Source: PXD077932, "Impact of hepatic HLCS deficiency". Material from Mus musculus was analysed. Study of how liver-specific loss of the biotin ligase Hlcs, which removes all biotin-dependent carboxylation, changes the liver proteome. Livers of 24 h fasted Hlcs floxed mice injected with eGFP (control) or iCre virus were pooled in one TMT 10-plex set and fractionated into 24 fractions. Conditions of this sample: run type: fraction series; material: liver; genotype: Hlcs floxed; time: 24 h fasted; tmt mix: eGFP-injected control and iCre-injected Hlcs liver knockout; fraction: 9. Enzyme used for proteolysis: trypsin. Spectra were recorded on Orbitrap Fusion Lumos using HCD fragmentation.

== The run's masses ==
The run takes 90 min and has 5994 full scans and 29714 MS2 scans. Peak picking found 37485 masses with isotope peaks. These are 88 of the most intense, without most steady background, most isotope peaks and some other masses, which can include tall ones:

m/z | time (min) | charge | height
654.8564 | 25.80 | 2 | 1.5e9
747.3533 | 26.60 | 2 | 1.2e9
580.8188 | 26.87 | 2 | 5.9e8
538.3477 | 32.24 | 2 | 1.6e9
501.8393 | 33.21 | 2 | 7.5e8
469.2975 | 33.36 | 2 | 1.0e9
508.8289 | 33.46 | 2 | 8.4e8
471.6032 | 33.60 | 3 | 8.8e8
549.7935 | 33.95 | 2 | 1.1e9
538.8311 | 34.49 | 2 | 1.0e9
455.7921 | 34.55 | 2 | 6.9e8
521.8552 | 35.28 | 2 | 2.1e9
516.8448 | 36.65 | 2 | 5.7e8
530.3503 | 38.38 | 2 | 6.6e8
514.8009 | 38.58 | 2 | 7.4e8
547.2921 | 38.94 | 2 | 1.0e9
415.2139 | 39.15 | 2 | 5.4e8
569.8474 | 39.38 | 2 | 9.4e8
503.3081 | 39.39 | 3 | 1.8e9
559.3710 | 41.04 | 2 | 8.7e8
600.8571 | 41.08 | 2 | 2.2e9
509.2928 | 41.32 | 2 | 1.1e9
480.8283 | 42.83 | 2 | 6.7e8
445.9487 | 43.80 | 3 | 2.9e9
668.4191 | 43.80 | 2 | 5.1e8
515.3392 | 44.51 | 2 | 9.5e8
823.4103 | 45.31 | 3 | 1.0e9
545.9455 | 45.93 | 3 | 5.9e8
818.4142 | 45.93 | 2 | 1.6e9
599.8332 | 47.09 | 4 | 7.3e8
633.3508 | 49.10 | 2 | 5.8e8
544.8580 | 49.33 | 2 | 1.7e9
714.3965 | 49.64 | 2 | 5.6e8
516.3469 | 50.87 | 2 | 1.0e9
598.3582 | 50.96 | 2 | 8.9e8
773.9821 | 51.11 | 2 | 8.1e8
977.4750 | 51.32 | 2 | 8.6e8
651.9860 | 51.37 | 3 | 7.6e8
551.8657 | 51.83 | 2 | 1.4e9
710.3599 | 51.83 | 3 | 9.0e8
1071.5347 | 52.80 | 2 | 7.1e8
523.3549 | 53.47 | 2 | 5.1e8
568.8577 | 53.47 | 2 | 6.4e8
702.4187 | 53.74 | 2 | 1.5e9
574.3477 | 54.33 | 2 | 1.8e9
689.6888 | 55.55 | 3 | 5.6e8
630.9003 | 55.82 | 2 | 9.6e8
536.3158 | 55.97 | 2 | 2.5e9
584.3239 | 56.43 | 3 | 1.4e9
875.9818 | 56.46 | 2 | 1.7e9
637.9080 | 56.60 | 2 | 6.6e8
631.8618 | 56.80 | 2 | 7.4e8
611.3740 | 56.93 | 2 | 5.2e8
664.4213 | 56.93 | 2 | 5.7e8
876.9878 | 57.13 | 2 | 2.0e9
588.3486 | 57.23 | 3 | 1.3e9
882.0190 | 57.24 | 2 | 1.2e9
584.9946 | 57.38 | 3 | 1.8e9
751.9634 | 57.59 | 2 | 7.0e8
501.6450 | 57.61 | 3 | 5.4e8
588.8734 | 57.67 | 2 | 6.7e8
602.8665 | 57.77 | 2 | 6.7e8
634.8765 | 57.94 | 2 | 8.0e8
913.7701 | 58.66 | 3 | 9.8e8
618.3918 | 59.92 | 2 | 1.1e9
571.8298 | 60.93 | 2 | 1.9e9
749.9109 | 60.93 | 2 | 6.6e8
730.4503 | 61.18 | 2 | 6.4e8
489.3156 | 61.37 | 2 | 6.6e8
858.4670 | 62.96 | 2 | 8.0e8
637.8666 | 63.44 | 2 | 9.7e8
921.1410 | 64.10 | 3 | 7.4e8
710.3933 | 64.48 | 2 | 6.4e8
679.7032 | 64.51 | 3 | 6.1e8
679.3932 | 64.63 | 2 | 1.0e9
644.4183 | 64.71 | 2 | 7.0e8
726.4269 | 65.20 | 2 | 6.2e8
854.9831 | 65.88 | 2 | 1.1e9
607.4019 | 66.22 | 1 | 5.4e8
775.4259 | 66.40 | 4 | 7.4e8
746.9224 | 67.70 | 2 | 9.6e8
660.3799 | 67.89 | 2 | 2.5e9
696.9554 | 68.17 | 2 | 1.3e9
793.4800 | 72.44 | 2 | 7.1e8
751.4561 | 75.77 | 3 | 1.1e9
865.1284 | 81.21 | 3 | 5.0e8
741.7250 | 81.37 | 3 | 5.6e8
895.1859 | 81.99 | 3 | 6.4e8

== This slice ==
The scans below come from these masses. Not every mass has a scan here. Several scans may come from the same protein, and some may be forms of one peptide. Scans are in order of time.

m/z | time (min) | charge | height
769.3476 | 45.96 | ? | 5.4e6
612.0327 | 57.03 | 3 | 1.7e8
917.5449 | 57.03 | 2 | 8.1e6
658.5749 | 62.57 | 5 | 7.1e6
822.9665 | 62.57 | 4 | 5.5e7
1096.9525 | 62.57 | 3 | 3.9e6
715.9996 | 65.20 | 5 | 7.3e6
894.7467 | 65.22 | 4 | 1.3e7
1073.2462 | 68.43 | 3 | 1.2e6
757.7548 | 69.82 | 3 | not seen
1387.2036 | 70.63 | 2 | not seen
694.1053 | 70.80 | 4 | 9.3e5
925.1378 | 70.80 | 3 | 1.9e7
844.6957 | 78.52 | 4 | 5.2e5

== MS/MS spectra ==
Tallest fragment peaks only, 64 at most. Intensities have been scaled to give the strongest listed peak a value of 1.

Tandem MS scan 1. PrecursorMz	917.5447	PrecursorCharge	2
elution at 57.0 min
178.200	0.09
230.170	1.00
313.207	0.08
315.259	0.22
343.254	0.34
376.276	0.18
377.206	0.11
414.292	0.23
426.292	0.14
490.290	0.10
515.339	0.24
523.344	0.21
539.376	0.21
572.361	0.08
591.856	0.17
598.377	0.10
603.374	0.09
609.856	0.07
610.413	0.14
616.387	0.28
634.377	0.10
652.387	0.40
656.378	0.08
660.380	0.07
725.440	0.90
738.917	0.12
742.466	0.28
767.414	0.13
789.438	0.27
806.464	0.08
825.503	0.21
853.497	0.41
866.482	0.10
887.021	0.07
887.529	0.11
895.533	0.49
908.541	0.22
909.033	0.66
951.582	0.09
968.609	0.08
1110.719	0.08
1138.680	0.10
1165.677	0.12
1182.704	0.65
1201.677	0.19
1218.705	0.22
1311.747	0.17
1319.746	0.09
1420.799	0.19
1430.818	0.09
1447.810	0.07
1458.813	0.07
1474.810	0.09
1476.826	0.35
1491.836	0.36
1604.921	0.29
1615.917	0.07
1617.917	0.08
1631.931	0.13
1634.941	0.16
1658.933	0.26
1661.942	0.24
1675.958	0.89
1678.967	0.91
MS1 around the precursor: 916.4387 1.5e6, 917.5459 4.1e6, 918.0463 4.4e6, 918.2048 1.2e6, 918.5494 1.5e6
Matched peaks: tag ion = 230.170, a1 = 315.259, b1 = 343.254, y1 = 376.276, b2 = 414.292, b3 = 515.339, y2 = 523.344, b9²⁺ = 591.856, b4-H2O = 598.377, y8²⁺ = 609.856, b4 = 616.387, y3-H2O = 634.377, y3 = 652.387, b10²⁺ = 656.378, y9²⁺ = 660.380, y4 = 767.414, y5 = 866.482, precursor-H2O²⁺ = 908.541, precursor-NH3²⁺ = 909.033, b7-NH3 = 951.582, b7 = 968.609, b9-NH3 = 1165.677, b9 = 1182.704, y8-NH3 = 1201.677, y8 = 1218.705, b10 = 1311.747, y9 = 1319.746, y10 = 1420.799, a11 = 1430.818, b11 = 1458.813, y11-NH3 = 1474.810, y11 = 1491.836
Sequences that fit: {"[+229.1629]-LATTPVRVDEFK[+229.1629]": "99%"}

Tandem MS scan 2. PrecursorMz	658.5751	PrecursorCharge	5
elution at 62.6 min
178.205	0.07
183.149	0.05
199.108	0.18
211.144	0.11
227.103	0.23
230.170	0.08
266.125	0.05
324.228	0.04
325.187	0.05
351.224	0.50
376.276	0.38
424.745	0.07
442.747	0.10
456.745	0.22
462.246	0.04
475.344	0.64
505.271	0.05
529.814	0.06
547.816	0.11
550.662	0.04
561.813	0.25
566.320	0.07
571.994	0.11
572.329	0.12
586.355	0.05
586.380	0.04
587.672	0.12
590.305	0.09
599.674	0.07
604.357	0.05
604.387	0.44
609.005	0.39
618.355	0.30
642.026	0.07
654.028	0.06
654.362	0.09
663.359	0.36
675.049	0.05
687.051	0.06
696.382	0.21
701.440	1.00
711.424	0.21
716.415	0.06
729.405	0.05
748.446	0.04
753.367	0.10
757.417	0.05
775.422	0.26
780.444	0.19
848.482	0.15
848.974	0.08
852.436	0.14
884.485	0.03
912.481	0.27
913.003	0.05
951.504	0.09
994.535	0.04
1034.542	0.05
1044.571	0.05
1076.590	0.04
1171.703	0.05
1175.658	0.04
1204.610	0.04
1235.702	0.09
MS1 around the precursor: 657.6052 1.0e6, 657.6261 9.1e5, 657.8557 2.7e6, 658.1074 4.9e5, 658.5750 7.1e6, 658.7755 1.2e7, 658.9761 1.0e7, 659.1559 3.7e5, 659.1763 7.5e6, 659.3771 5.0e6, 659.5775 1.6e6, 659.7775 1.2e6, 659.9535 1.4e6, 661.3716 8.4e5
Matched peaks: PL-CO internal = 183.149, PE-CO internal = 199.108, PL internal = 211.144, PE internal = 227.103, tag ion = 230.170, QH internal = 266.125, PLI internal = 324.228, PVQ internal = 325.187, y4²⁺ = 351.224, y1 = 376.276, b6²⁺ = 456.745, PVQH internal = 462.246, y2 = 475.344, b7²⁺ = 505.271, b8²⁺ = 561.813, b13³⁺ = 566.320, y3-H2O = 586.380, PVQHQ internal = 590.305, y3 = 604.387, b14³⁺ = 609.005, b9²⁺ = 618.355, b15³⁺ = 663.359, b16³⁺ = 696.382, y4 = 701.440, b5-CH4SO = 711.424, b11²⁺ = 716.415, b17³⁺ = 729.405, PVQHQY internal = 753.367, b5-H2O = 757.417, b5 = 775.422, b12²⁺ = 780.444, b6-CH4SO = 848.482, b13²⁺ = 848.974, a6 = 884.485, b6 = 912.481, b14²⁺ = 913.003, b15²⁺ = 994.535, b9-CH4SO = 1171.703, b9 = 1235.702
Sequences that fit: {"[+229.1629]-M[+15.9949]IGLDHPLIPVQHQYVVTSTIPEVK[+229.1629]": "99%"}

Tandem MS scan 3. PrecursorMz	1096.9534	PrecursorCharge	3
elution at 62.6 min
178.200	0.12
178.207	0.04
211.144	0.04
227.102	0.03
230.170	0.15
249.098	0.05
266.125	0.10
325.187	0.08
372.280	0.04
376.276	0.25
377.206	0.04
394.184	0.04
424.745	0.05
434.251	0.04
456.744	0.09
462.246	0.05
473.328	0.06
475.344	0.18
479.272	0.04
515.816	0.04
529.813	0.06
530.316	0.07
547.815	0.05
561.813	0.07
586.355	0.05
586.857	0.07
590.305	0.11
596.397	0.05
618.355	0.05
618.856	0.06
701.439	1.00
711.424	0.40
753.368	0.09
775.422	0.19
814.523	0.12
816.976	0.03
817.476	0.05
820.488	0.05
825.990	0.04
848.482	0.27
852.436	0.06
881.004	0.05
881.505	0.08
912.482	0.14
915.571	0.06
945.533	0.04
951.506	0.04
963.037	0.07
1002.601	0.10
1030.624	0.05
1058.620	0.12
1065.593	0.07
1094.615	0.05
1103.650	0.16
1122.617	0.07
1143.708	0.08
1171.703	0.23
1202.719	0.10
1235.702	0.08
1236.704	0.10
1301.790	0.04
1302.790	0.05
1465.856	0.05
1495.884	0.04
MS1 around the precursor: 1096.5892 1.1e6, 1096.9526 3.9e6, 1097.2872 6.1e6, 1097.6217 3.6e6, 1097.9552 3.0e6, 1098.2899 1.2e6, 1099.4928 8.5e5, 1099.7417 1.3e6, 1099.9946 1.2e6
Same neutral mass as scan 2, at another charge and at about the same time. Recurring here: that scan's b6, b6²⁺, b8²⁺, b9, b9²⁺, y1, y2 and y4.
Matched peaks: PL internal = 211.144, PE internal = 227.102, tag ion = 230.170, QH internal = 266.125, PVQ internal = 325.187, y1 = 376.276, b1 = 377.206, QHQ internal = 394.184, b6²⁺ = 456.744, PVQH internal = 462.246, y2 = 475.344, b8²⁺ = 561.813, PVQHQ internal = 590.305, b4-CH4SO = 596.397, b9²⁺ = 618.355, b9²⁺ iso1 = 618.856, y4 = 701.439, b5-CH4SO = 711.424, PVQHQY internal = 753.368, b5 = 775.422, y5 = 814.523, b6-CH4SO = 848.482, b6 = 912.482, y6 = 915.571, b7-CH4SO = 945.533, y7 = 1002.601, b8-CH4SO = 1058.620, y8 = 1103.650, b8 = 1122.617, b9-CH4SO = 1171.703, y9 = 1202.719, b9 = 1235.702, b9 iso1 = 1236.704, y10 = 1301.790, y10 iso1 = 1302.790, b12-CH4SO = 1495.884
Sequences that fit: {"[+229.1629]-M[+15.9949]IGLDHPLIPVQHQYVVTSTIPEVK[+229.1629]": "99%"}

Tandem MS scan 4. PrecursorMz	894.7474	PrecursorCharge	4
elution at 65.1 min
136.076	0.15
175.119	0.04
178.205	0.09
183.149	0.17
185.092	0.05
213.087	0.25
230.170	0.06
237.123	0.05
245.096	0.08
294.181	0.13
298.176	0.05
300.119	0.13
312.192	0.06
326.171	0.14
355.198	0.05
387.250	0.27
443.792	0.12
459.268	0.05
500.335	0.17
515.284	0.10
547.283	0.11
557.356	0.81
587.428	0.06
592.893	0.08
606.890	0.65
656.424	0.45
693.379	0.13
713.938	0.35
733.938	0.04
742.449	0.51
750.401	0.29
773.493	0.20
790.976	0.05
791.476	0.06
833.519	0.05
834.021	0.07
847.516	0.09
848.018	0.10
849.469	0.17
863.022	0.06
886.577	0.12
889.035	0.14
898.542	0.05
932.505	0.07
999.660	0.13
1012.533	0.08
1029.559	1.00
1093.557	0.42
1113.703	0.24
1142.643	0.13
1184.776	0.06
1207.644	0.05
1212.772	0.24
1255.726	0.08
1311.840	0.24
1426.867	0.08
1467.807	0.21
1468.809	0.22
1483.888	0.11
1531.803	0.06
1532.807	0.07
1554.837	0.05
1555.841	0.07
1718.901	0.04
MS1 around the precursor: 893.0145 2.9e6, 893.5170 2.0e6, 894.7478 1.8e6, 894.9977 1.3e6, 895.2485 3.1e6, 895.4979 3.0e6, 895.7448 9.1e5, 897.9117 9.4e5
Matched peaks: imm. Y = 136.076, y1 = 175.119, SP internal = 185.092, PD internal = 213.087, tag ion = 230.170, PM[+15.9949] internal = 245.096, PIT-H2O internal = 294.181, SPD internal = 300.119, PIT internal = 312.192, PDI internal = 326.171, b3²⁺ = 387.250, b4²⁺ = 443.792, y4 = 459.268, b5²⁺ = 500.335, y10-CH4SO²⁺ = 515.284, y10²⁺ = 547.283, b6²⁺ = 557.356, b1 = 587.428, b7²⁺ = 606.890, b8²⁺ = 656.424, y6 = 693.379, b9²⁺ = 713.938, b10-NH3²⁺ = 733.938, b10²⁺ = 742.449, y7 = 750.401, b3 = 773.493, b11²⁺ = 790.976, b11²⁺ iso1 = 791.476, b12²⁺ = 847.516, b12²⁺ iso1 = 848.018, y8 = 849.469, b4 = 886.577, b13-H2O²⁺ = 889.035, y9-CH4SO = 932.505, b5 = 999.660, y10-CH4SO = 1029.559, y10 = 1093.557, b6 = 1113.703, y11-CH4SO = 1142.643, a7 = 1184.776, b7 = 1212.772, y12-CH4SO = 1255.726, b8 = 1311.840, b9 = 1426.867, y14-CH4SO = 1467.807, y14-CH4SO iso1 = 1468.809, b10 = 1483.888, y14 = 1531.803, y14 iso1 = 1532.807, y15-CH4SO = 1554.837, y15-CH4SO iso1 = 1555.841
Sequences that fit: {"[+229.1629]-K[+229.1629]ADIINVVN[+0.9840]GPITYSPDILPM[+15.9949]VGPHQGVR": "95%"}

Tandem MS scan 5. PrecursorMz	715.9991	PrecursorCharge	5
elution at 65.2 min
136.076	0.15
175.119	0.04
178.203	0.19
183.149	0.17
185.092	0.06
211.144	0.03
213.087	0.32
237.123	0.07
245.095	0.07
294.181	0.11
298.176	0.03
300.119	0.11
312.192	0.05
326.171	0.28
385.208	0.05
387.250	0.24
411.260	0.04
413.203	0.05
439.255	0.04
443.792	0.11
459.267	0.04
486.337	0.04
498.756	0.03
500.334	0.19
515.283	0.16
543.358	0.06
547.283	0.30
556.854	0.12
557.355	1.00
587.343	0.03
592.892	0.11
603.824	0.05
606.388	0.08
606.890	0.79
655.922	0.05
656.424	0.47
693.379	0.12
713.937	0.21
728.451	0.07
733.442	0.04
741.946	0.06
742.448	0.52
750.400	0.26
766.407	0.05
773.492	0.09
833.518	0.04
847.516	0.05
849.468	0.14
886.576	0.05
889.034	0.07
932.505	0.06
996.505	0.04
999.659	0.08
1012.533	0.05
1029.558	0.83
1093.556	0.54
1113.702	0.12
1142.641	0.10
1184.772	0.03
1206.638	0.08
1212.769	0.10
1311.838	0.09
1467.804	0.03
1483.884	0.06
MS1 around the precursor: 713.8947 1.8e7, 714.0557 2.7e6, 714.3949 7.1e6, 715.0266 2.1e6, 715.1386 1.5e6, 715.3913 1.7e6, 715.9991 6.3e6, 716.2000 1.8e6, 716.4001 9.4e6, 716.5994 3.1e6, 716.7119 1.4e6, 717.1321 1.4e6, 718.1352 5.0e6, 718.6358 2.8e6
The same neutral mass as scan 4, in a different charge state and at about the same time. The peaks in common include that scan's b12²⁺, y1, y4, y6, y7, y8, y10 and y10²⁺.
Matched peaks: imm. Y = 136.076, y1 = 175.119, PI-CO internal = 183.149, SP internal = 185.092, PI internal = 211.144, PD internal = 213.087, PM[+15.9949] internal = 245.095, PIT-H2O internal = 294.181, SPD internal = 300.119, PIT internal = 312.192, PDI internal = 326.171, b3²⁺ = 387.250, SPDI internal = 413.203, PDIL internal = 439.255, b4²⁺ = 443.792, y4 = 459.267, y9²⁺ = 498.756, b5²⁺ = 500.334, y10-CH4SO²⁺ = 515.283, y10²⁺ = 547.283, b6²⁺ = 557.355, y11²⁺ = 603.824, b7²⁺ = 606.890, b8²⁺ = 656.424, y6 = 693.379, b9²⁺ = 713.937, b10-H2O²⁺ = 733.442, b10²⁺ = 742.448, y7 = 750.400, y14²⁺ = 766.407, b3 = 773.492, b12²⁺ = 847.516, y8 = 849.468, b4 = 886.576, b13-H2O²⁺ = 889.034, y9-CH4SO = 932.505, y9 = 996.505, b5 = 999.659, y10-CH4SO = 1029.558, y10 = 1093.556, b6 = 1113.702, y11-CH4SO = 1142.641, a7 = 1184.772, y11 = 1206.638, b7 = 1212.769, b8 = 1311.838, y14-CH4SO = 1467.804, b10 = 1483.884
Sequences that fit: {"[+229.1629]-K[+229.1629]ADIINVVN[+0.9840]GPITYSPDILPM[+15.9949]VGPHQGVR": "99%"}

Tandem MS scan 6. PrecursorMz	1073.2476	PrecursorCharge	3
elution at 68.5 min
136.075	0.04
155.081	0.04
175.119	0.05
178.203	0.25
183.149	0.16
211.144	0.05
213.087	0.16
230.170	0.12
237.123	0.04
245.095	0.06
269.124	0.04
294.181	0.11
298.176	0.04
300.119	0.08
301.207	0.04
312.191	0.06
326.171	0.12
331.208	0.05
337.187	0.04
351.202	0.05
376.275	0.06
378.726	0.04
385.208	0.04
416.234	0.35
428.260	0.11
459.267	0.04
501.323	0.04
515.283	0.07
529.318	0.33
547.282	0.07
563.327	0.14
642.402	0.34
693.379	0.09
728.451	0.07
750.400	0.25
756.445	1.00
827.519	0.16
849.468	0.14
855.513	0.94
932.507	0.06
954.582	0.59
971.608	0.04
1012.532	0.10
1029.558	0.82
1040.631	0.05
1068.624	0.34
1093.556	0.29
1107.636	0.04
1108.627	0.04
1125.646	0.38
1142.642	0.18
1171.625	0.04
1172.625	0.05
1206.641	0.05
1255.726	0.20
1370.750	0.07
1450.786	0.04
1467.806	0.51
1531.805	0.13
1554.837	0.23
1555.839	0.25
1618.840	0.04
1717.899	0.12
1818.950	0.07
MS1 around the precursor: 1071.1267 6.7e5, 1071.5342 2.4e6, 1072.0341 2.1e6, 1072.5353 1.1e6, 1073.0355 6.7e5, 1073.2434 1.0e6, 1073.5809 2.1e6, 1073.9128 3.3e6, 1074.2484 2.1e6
Against scan 5, the neutral mass is about 358.24 Da lighter. Shared peaks include that scan's y1, y4, y6, y7, y8, y10, y10²⁺ and y11. Shifted by that mass: scan 5's b10 to 1125.646 (b9 here).
Matched peaks: imm. Y = 136.075, GP internal = 155.081, y1 = 175.119, PI-CO internal = 183.149, PI internal = 211.144, PD internal = 213.087, tag ion = 230.170, PM[+15.9949] internal = 245.095, NGP internal = 269.124, PIT-H2O internal = 294.181, SPD internal = 300.119, b1 = 301.207, PIT internal = 312.191, PDI internal = 326.171, y3 = 331.208, b2 = 416.234, y4 = 459.267, a3 = 501.323, y10-CH4SO²⁺ = 515.283, b3 = 529.318, y10²⁺ = 547.282, b4 = 642.402, y6 = 693.379, a5 = 728.451, y7 = 750.400, b5 = 756.445, a6 = 827.519, y8 = 849.468, b6 = 855.513, y9-CH4SO = 932.507, b7 = 954.582, y10-CH4SO = 1029.558, a8 = 1040.631, b8 = 1068.624, y10 = 1093.556, b9-H2O = 1107.636, b9-NH3 = 1108.627, b9 = 1125.646, y11-CH4SO = 1142.642, y11 = 1206.641, y12-CH4SO = 1255.726, y13-CH4SO = 1370.750, y14-CH4SO = 1467.806, y14 = 1531.805, y15-CH4SO = 1554.837, y15-CH4SO iso1 = 1555.839, y15 = 1618.840, y16-CH4SO = 1717.899, y17-CH4SO = 1818.950
Sequences that fit: {"[+229.1629]-ADIINVVNGPITYSPDILPM[+15.9949]VGPHQGVR": "99%"}

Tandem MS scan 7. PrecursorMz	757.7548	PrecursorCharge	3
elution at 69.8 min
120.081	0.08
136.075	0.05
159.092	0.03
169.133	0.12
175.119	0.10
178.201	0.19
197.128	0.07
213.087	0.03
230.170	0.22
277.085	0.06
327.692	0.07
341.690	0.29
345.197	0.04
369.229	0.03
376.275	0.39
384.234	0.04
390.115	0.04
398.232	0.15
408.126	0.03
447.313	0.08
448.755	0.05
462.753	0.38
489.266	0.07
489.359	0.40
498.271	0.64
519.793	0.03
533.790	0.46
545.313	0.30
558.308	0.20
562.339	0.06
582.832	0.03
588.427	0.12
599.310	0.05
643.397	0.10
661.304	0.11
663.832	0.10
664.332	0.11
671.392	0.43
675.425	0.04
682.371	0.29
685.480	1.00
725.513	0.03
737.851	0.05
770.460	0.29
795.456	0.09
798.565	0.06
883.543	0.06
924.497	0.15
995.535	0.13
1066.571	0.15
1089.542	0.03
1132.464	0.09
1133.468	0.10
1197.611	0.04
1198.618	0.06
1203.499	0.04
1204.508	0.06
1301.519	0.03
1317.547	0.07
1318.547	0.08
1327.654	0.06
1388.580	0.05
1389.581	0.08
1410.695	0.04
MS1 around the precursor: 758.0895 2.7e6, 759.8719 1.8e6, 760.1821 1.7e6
Matched peaks: PV-CO internal = 169.133, PV internal = 197.128, tag ion = 230.170, EM[+15.9949] internal = 277.085, b4²⁺ = 341.690, y1 = 376.275, MEM[+15.9949]-H2O internal = 390.115, b5²⁺ = 398.232, MEM[+15.9949] internal = 408.126, b6²⁺ = 462.753, b7-H2O²⁺ = 489.266, y2 = 489.359, b7²⁺ = 498.271, b8²⁺ = 533.790, b3 = 545.313, y3 = 588.427, b9²⁺ = 599.310, b10²⁺ = 663.832, b10²⁺ iso1 = 664.332, b4 = 682.371, y4 = 685.480, b5 = 795.456, y5 = 798.565, b6 = 924.497, b7 = 995.535, b8 = 1066.571, b9 = 1197.611, b9 iso1 = 1198.618
Sequences that fit: {"[+229.1629]-ISDHLEAAMEM[+15.9949]IPVLK[+229.1629]": "99%"}

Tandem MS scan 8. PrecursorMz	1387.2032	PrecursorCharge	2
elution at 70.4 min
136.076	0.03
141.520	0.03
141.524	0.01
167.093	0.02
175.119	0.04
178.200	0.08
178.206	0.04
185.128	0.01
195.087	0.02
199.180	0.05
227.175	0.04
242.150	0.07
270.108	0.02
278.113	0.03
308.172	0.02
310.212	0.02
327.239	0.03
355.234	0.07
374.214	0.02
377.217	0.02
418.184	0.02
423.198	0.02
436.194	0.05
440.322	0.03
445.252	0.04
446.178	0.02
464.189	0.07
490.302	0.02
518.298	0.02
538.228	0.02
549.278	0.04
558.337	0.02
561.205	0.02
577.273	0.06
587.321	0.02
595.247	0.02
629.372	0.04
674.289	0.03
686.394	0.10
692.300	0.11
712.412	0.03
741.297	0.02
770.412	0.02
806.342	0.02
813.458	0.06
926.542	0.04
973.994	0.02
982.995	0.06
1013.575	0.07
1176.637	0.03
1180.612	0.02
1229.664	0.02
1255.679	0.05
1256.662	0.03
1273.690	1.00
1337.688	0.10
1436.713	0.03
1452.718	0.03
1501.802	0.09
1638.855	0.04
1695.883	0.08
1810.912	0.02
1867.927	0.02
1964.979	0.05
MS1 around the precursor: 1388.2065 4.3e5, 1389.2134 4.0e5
Matched peaks: imm. Y = 136.076, y1 = 175.119, a2 = 199.180, b2 = 227.175, a4 = 327.239, b4 = 355.234, y4 = 374.214, y5 = 445.252, y6 = 558.337, y7 = 629.372, y8-CH4SO = 712.412, y9-CH4SO = 813.458, y10-CH4SO = 926.542, y11-CH4SO = 1013.575, y12-CH4SO = 1176.637, y13-CH4SO = 1273.690, y13 = 1337.688, b14 = 1436.713, y14 = 1452.718, y15-CH4SO = 1501.802, y16-CH4SO = 1638.855, y17-CH4SO = 1695.883, y18-CH4SO = 1810.912, y19-CH4SO = 1867.927, y20-CH4SO = 1964.979
Sequences that fit: {"ILAGLYNPGDGHIDPYSLTM[+15.9949]ALAAGAR": "75%", "ILAGLYNP[+15.9949]GDGHIDPYSLTMALAAGAR": "15%"}
Same sequence; the site is what is uncertain.

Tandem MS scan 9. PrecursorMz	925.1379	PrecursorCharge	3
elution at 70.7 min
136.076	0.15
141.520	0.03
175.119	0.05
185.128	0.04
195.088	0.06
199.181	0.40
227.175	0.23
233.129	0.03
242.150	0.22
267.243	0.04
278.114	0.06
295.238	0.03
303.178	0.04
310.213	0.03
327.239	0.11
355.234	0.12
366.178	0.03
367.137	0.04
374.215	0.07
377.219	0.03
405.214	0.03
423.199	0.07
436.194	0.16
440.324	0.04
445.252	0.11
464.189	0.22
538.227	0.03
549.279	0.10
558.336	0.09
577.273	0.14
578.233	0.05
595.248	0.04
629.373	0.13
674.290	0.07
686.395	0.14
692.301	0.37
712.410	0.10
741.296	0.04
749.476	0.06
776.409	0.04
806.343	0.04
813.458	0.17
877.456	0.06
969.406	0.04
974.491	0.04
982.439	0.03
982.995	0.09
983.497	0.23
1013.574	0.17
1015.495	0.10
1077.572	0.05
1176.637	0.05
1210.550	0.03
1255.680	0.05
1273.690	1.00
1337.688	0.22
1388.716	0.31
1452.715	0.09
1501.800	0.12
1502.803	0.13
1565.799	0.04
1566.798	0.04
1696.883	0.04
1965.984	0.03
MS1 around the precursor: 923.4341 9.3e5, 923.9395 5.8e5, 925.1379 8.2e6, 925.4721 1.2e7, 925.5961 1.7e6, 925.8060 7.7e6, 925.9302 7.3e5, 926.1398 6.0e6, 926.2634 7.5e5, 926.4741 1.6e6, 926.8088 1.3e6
Matched peaks: imm. Y = 136.076, y1 = 175.119, a2 = 199.181, b2 = 227.175, LAG internal = 242.150, y3 = 303.178, a4 = 327.239, b4 = 355.234, HID internal = 366.178, GDGH internal = 367.137, y4 = 374.215, AGLY internal = 405.214, DGHI internal = 423.199, y5 = 445.252, PGDGH internal = 464.189, y6 = 558.336, PGDGHI internal = 577.273, y7 = 629.373, y8-CH4SO = 712.410, y8 = 776.409, y9-CH4SO = 813.458, y9 = 877.456, y11-CH4SO = 1013.574, y11 = 1077.572, y12-CH4SO = 1176.637, y13-CH4SO = 1273.690, y13 = 1337.688, y14-CH4SO = 1388.716, y14 = 1452.715, y15-CH4SO = 1501.800, y15-CH4SO iso1 = 1502.803, y15 = 1565.799, y15 iso1 = 1566.798
Sequences that fit: {"ILAGLYNPGDGHIDPYSLTM[+15.9949]ALAAGAR": "99%"}

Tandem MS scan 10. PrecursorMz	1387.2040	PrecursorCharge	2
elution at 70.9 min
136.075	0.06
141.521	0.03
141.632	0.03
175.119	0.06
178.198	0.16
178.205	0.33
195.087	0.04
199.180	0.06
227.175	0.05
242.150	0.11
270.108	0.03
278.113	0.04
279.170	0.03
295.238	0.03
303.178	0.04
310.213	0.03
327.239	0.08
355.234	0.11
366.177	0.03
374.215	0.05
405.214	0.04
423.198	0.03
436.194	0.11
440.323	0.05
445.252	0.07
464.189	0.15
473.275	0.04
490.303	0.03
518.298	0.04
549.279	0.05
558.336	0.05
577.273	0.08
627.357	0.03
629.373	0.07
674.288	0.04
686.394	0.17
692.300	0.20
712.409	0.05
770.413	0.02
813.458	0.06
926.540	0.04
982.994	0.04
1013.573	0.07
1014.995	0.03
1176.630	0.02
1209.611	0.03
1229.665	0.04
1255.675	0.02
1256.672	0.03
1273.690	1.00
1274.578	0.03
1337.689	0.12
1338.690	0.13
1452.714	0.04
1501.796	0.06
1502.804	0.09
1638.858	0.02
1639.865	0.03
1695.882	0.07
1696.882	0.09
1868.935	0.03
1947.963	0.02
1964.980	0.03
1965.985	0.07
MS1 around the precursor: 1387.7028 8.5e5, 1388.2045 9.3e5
The same neutral mass as scan 9, in a different charge state and at about the same time. Shared peaks include that scan's y1, y3, y4, y5, y6, y7, y13 and y14.
Matched peaks: imm. Y = 136.075, y1 = 175.119, a2 = 199.180, b2 = 227.175, y3 = 303.178, a4 = 327.239, b4 = 355.234, y4 = 374.215, y5 = 445.252, y6 = 558.336, y7 = 629.373, y8-CH4SO = 712.409, y9-CH4SO = 813.458, y10-CH4SO = 926.540, y20-CH4SO²⁺ = 982.994, y11-CH4SO = 1013.573, y20²⁺ = 1014.995, y12-CH4SO = 1176.630, y13-CH4SO = 1273.690, y13 = 1337.689, y13 iso1 = 1338.690, y14 = 1452.714, y15-CH4SO = 1501.796, y15-CH4SO iso1 = 1502.804, y16-CH4SO = 1638.858, y16-CH4SO iso1 = 1639.865, y17-CH4SO = 1695.882, y17-CH4SO iso1 = 1696.882, y20-CH4SO = 1964.980
Sequences that fit: {"ILAGLYNPGDGHIDPYSLTM[+15.9949]ALAAGAR": "55%", "ILAGLYNP[+15.9949]GDGHIDPYSLTMALAAGAR": "30%"}
Same sequence; the site is what is uncertain.

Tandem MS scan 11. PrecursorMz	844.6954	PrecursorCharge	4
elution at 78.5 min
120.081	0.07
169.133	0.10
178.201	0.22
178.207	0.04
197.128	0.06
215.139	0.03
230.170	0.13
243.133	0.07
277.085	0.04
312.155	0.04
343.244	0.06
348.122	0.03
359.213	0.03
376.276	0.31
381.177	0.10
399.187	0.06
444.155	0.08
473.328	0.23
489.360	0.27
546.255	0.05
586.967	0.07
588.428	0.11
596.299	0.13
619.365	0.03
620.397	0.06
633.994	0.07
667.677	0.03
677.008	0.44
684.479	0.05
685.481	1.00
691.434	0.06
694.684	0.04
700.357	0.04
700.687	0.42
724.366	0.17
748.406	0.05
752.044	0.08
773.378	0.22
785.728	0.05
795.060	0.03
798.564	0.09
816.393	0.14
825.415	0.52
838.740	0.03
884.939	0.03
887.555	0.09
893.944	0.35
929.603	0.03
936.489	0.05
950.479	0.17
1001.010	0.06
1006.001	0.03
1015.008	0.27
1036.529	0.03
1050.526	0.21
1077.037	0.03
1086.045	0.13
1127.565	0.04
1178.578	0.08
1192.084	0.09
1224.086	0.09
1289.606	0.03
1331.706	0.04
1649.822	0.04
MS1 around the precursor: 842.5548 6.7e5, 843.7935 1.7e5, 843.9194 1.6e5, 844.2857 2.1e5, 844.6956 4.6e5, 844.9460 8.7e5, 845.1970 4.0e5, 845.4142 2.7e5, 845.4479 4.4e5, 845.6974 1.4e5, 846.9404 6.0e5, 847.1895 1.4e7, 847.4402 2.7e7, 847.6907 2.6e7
Compared with scan 7, the neutral mass is about 1104.51 Da heavier. Shared peaks include that scan's y1, y2, y3, y4 and y5. Shifted by that mass, divided by the ion's charge: scan 7's b3 to 1649.822 (b12 here), b4²⁺ to 893.944 (b13²⁺ here), b6²⁺ to 1015.008 (b15²⁺ here), b7²⁺ to 1050.526 (b16²⁺ here), b8²⁺ to 1086.045 (b17²⁺ here).
Matched peaks: imm. F = 120.081, PV-CO internal = 169.133, PV internal = 197.128, LE-CO internal = 215.139, tag ion = 230.170, LE internal = 243.133, M[+15.9949]E internal = 277.085, y4²⁺ = 343.244, AM[+15.9949]E internal = 348.122, b1 = 359.213, y1 = 376.276, y2 = 489.360, y3 = 588.428, b13³⁺ = 596.299, b3 = 619.365, b14³⁺ = 633.994, b15³⁺ = 677.008, y4 = 685.481, b16³⁺ = 700.687, b17³⁺ = 724.366, b4 = 748.406, b18³⁺ = 773.378, y5 = 798.564, b19³⁺ = 816.393, b12²⁺ = 825.415, b13-H2O²⁺ = 884.939, b13²⁺ = 893.944, y6 = 929.603, b15-H2O²⁺ = 1006.001, b15²⁺ = 1015.008, b16²⁺ = 1050.526, b17-H2O²⁺ = 1077.037, b17²⁺ = 1086.045, b8 = 1178.578, b19²⁺ = 1224.086, b20²⁺ = 1289.606, b12 = 1649.822
Sequences that fit: {"[+229.1629]-ELFESDLDRISDHLEAAM[+15.9949]EMIPVLK[+229.1629]": "98%"}

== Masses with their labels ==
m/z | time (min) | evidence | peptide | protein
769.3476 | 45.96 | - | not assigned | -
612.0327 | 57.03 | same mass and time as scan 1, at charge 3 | [+229.1629]-LATTPVRVDEFK[+229.1629] | Dmgdh
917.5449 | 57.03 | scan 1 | [+229.1629]-LATTPVRVDEFK[+229.1629] | Dmgdh
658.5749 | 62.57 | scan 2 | [+229.1629]-M[+15.9949]IGLDHPLIPVQHQYVVTSTIPEVK[+229.1629] | Dmgdh
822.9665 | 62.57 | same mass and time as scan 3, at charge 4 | [+229.1629]-M[+15.9949]IGLDHPLIPVQHQYVVTSTIPEVK[+229.1629] | Dmgdh
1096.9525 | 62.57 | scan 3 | [+229.1629]-M[+15.9949]IGLDHPLIPVQHQYVVTSTIPEVK[+229.1629] | Dmgdh
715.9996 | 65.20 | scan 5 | [+229.1629]-K[+229.1629]ADIINVVN[+0.9840]GPITYSPDILPM[+15.9949]VGPHQGVR | Dmgdh
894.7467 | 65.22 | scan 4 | [+229.1629]-K[+229.1629]ADIINVVN[+0.9840]GPITYSPDILPM[+15.9949]VGPHQGVR | Dmgdh
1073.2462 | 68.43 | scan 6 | [+229.1629]-ADIINVVNGPITYSPDILPM[+15.9949]VGPHQGVR | Dmgdh
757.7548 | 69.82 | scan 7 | [+229.1629]-ISDHLEAAMEM[+15.9949]IPVLK[+229.1629] | Dmgdh
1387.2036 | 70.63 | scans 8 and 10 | ILAGLYNPGDGHIDPYSLTM[+15.9949]ALAAGAR (site uncertain) | Dmgdh
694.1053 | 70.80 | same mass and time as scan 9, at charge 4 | ILAGLYNPGDGHIDPYSLTM[+15.9949]ALAAGAR | Dmgdh
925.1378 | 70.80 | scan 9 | ILAGLYNPGDGHIDPYSLTM[+15.9949]ALAAGAR | Dmgdh
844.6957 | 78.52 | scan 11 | [+229.1629]-ELFESDLDRISDHLEAAM[+15.9949]EMIPVLK[+229.1629] | Dmgdh

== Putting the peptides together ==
- Scans 1, 2, 3, 4, 5, 6, 7, 8, 9, 10 and 11: 7 peptides of Dimethylglycine dehydrogenase, mitochondrial (Dmgdh, Q9DBT9). These scans cover residues 130-141, 174-200, 251-275 and 329-382 of its 869 residues.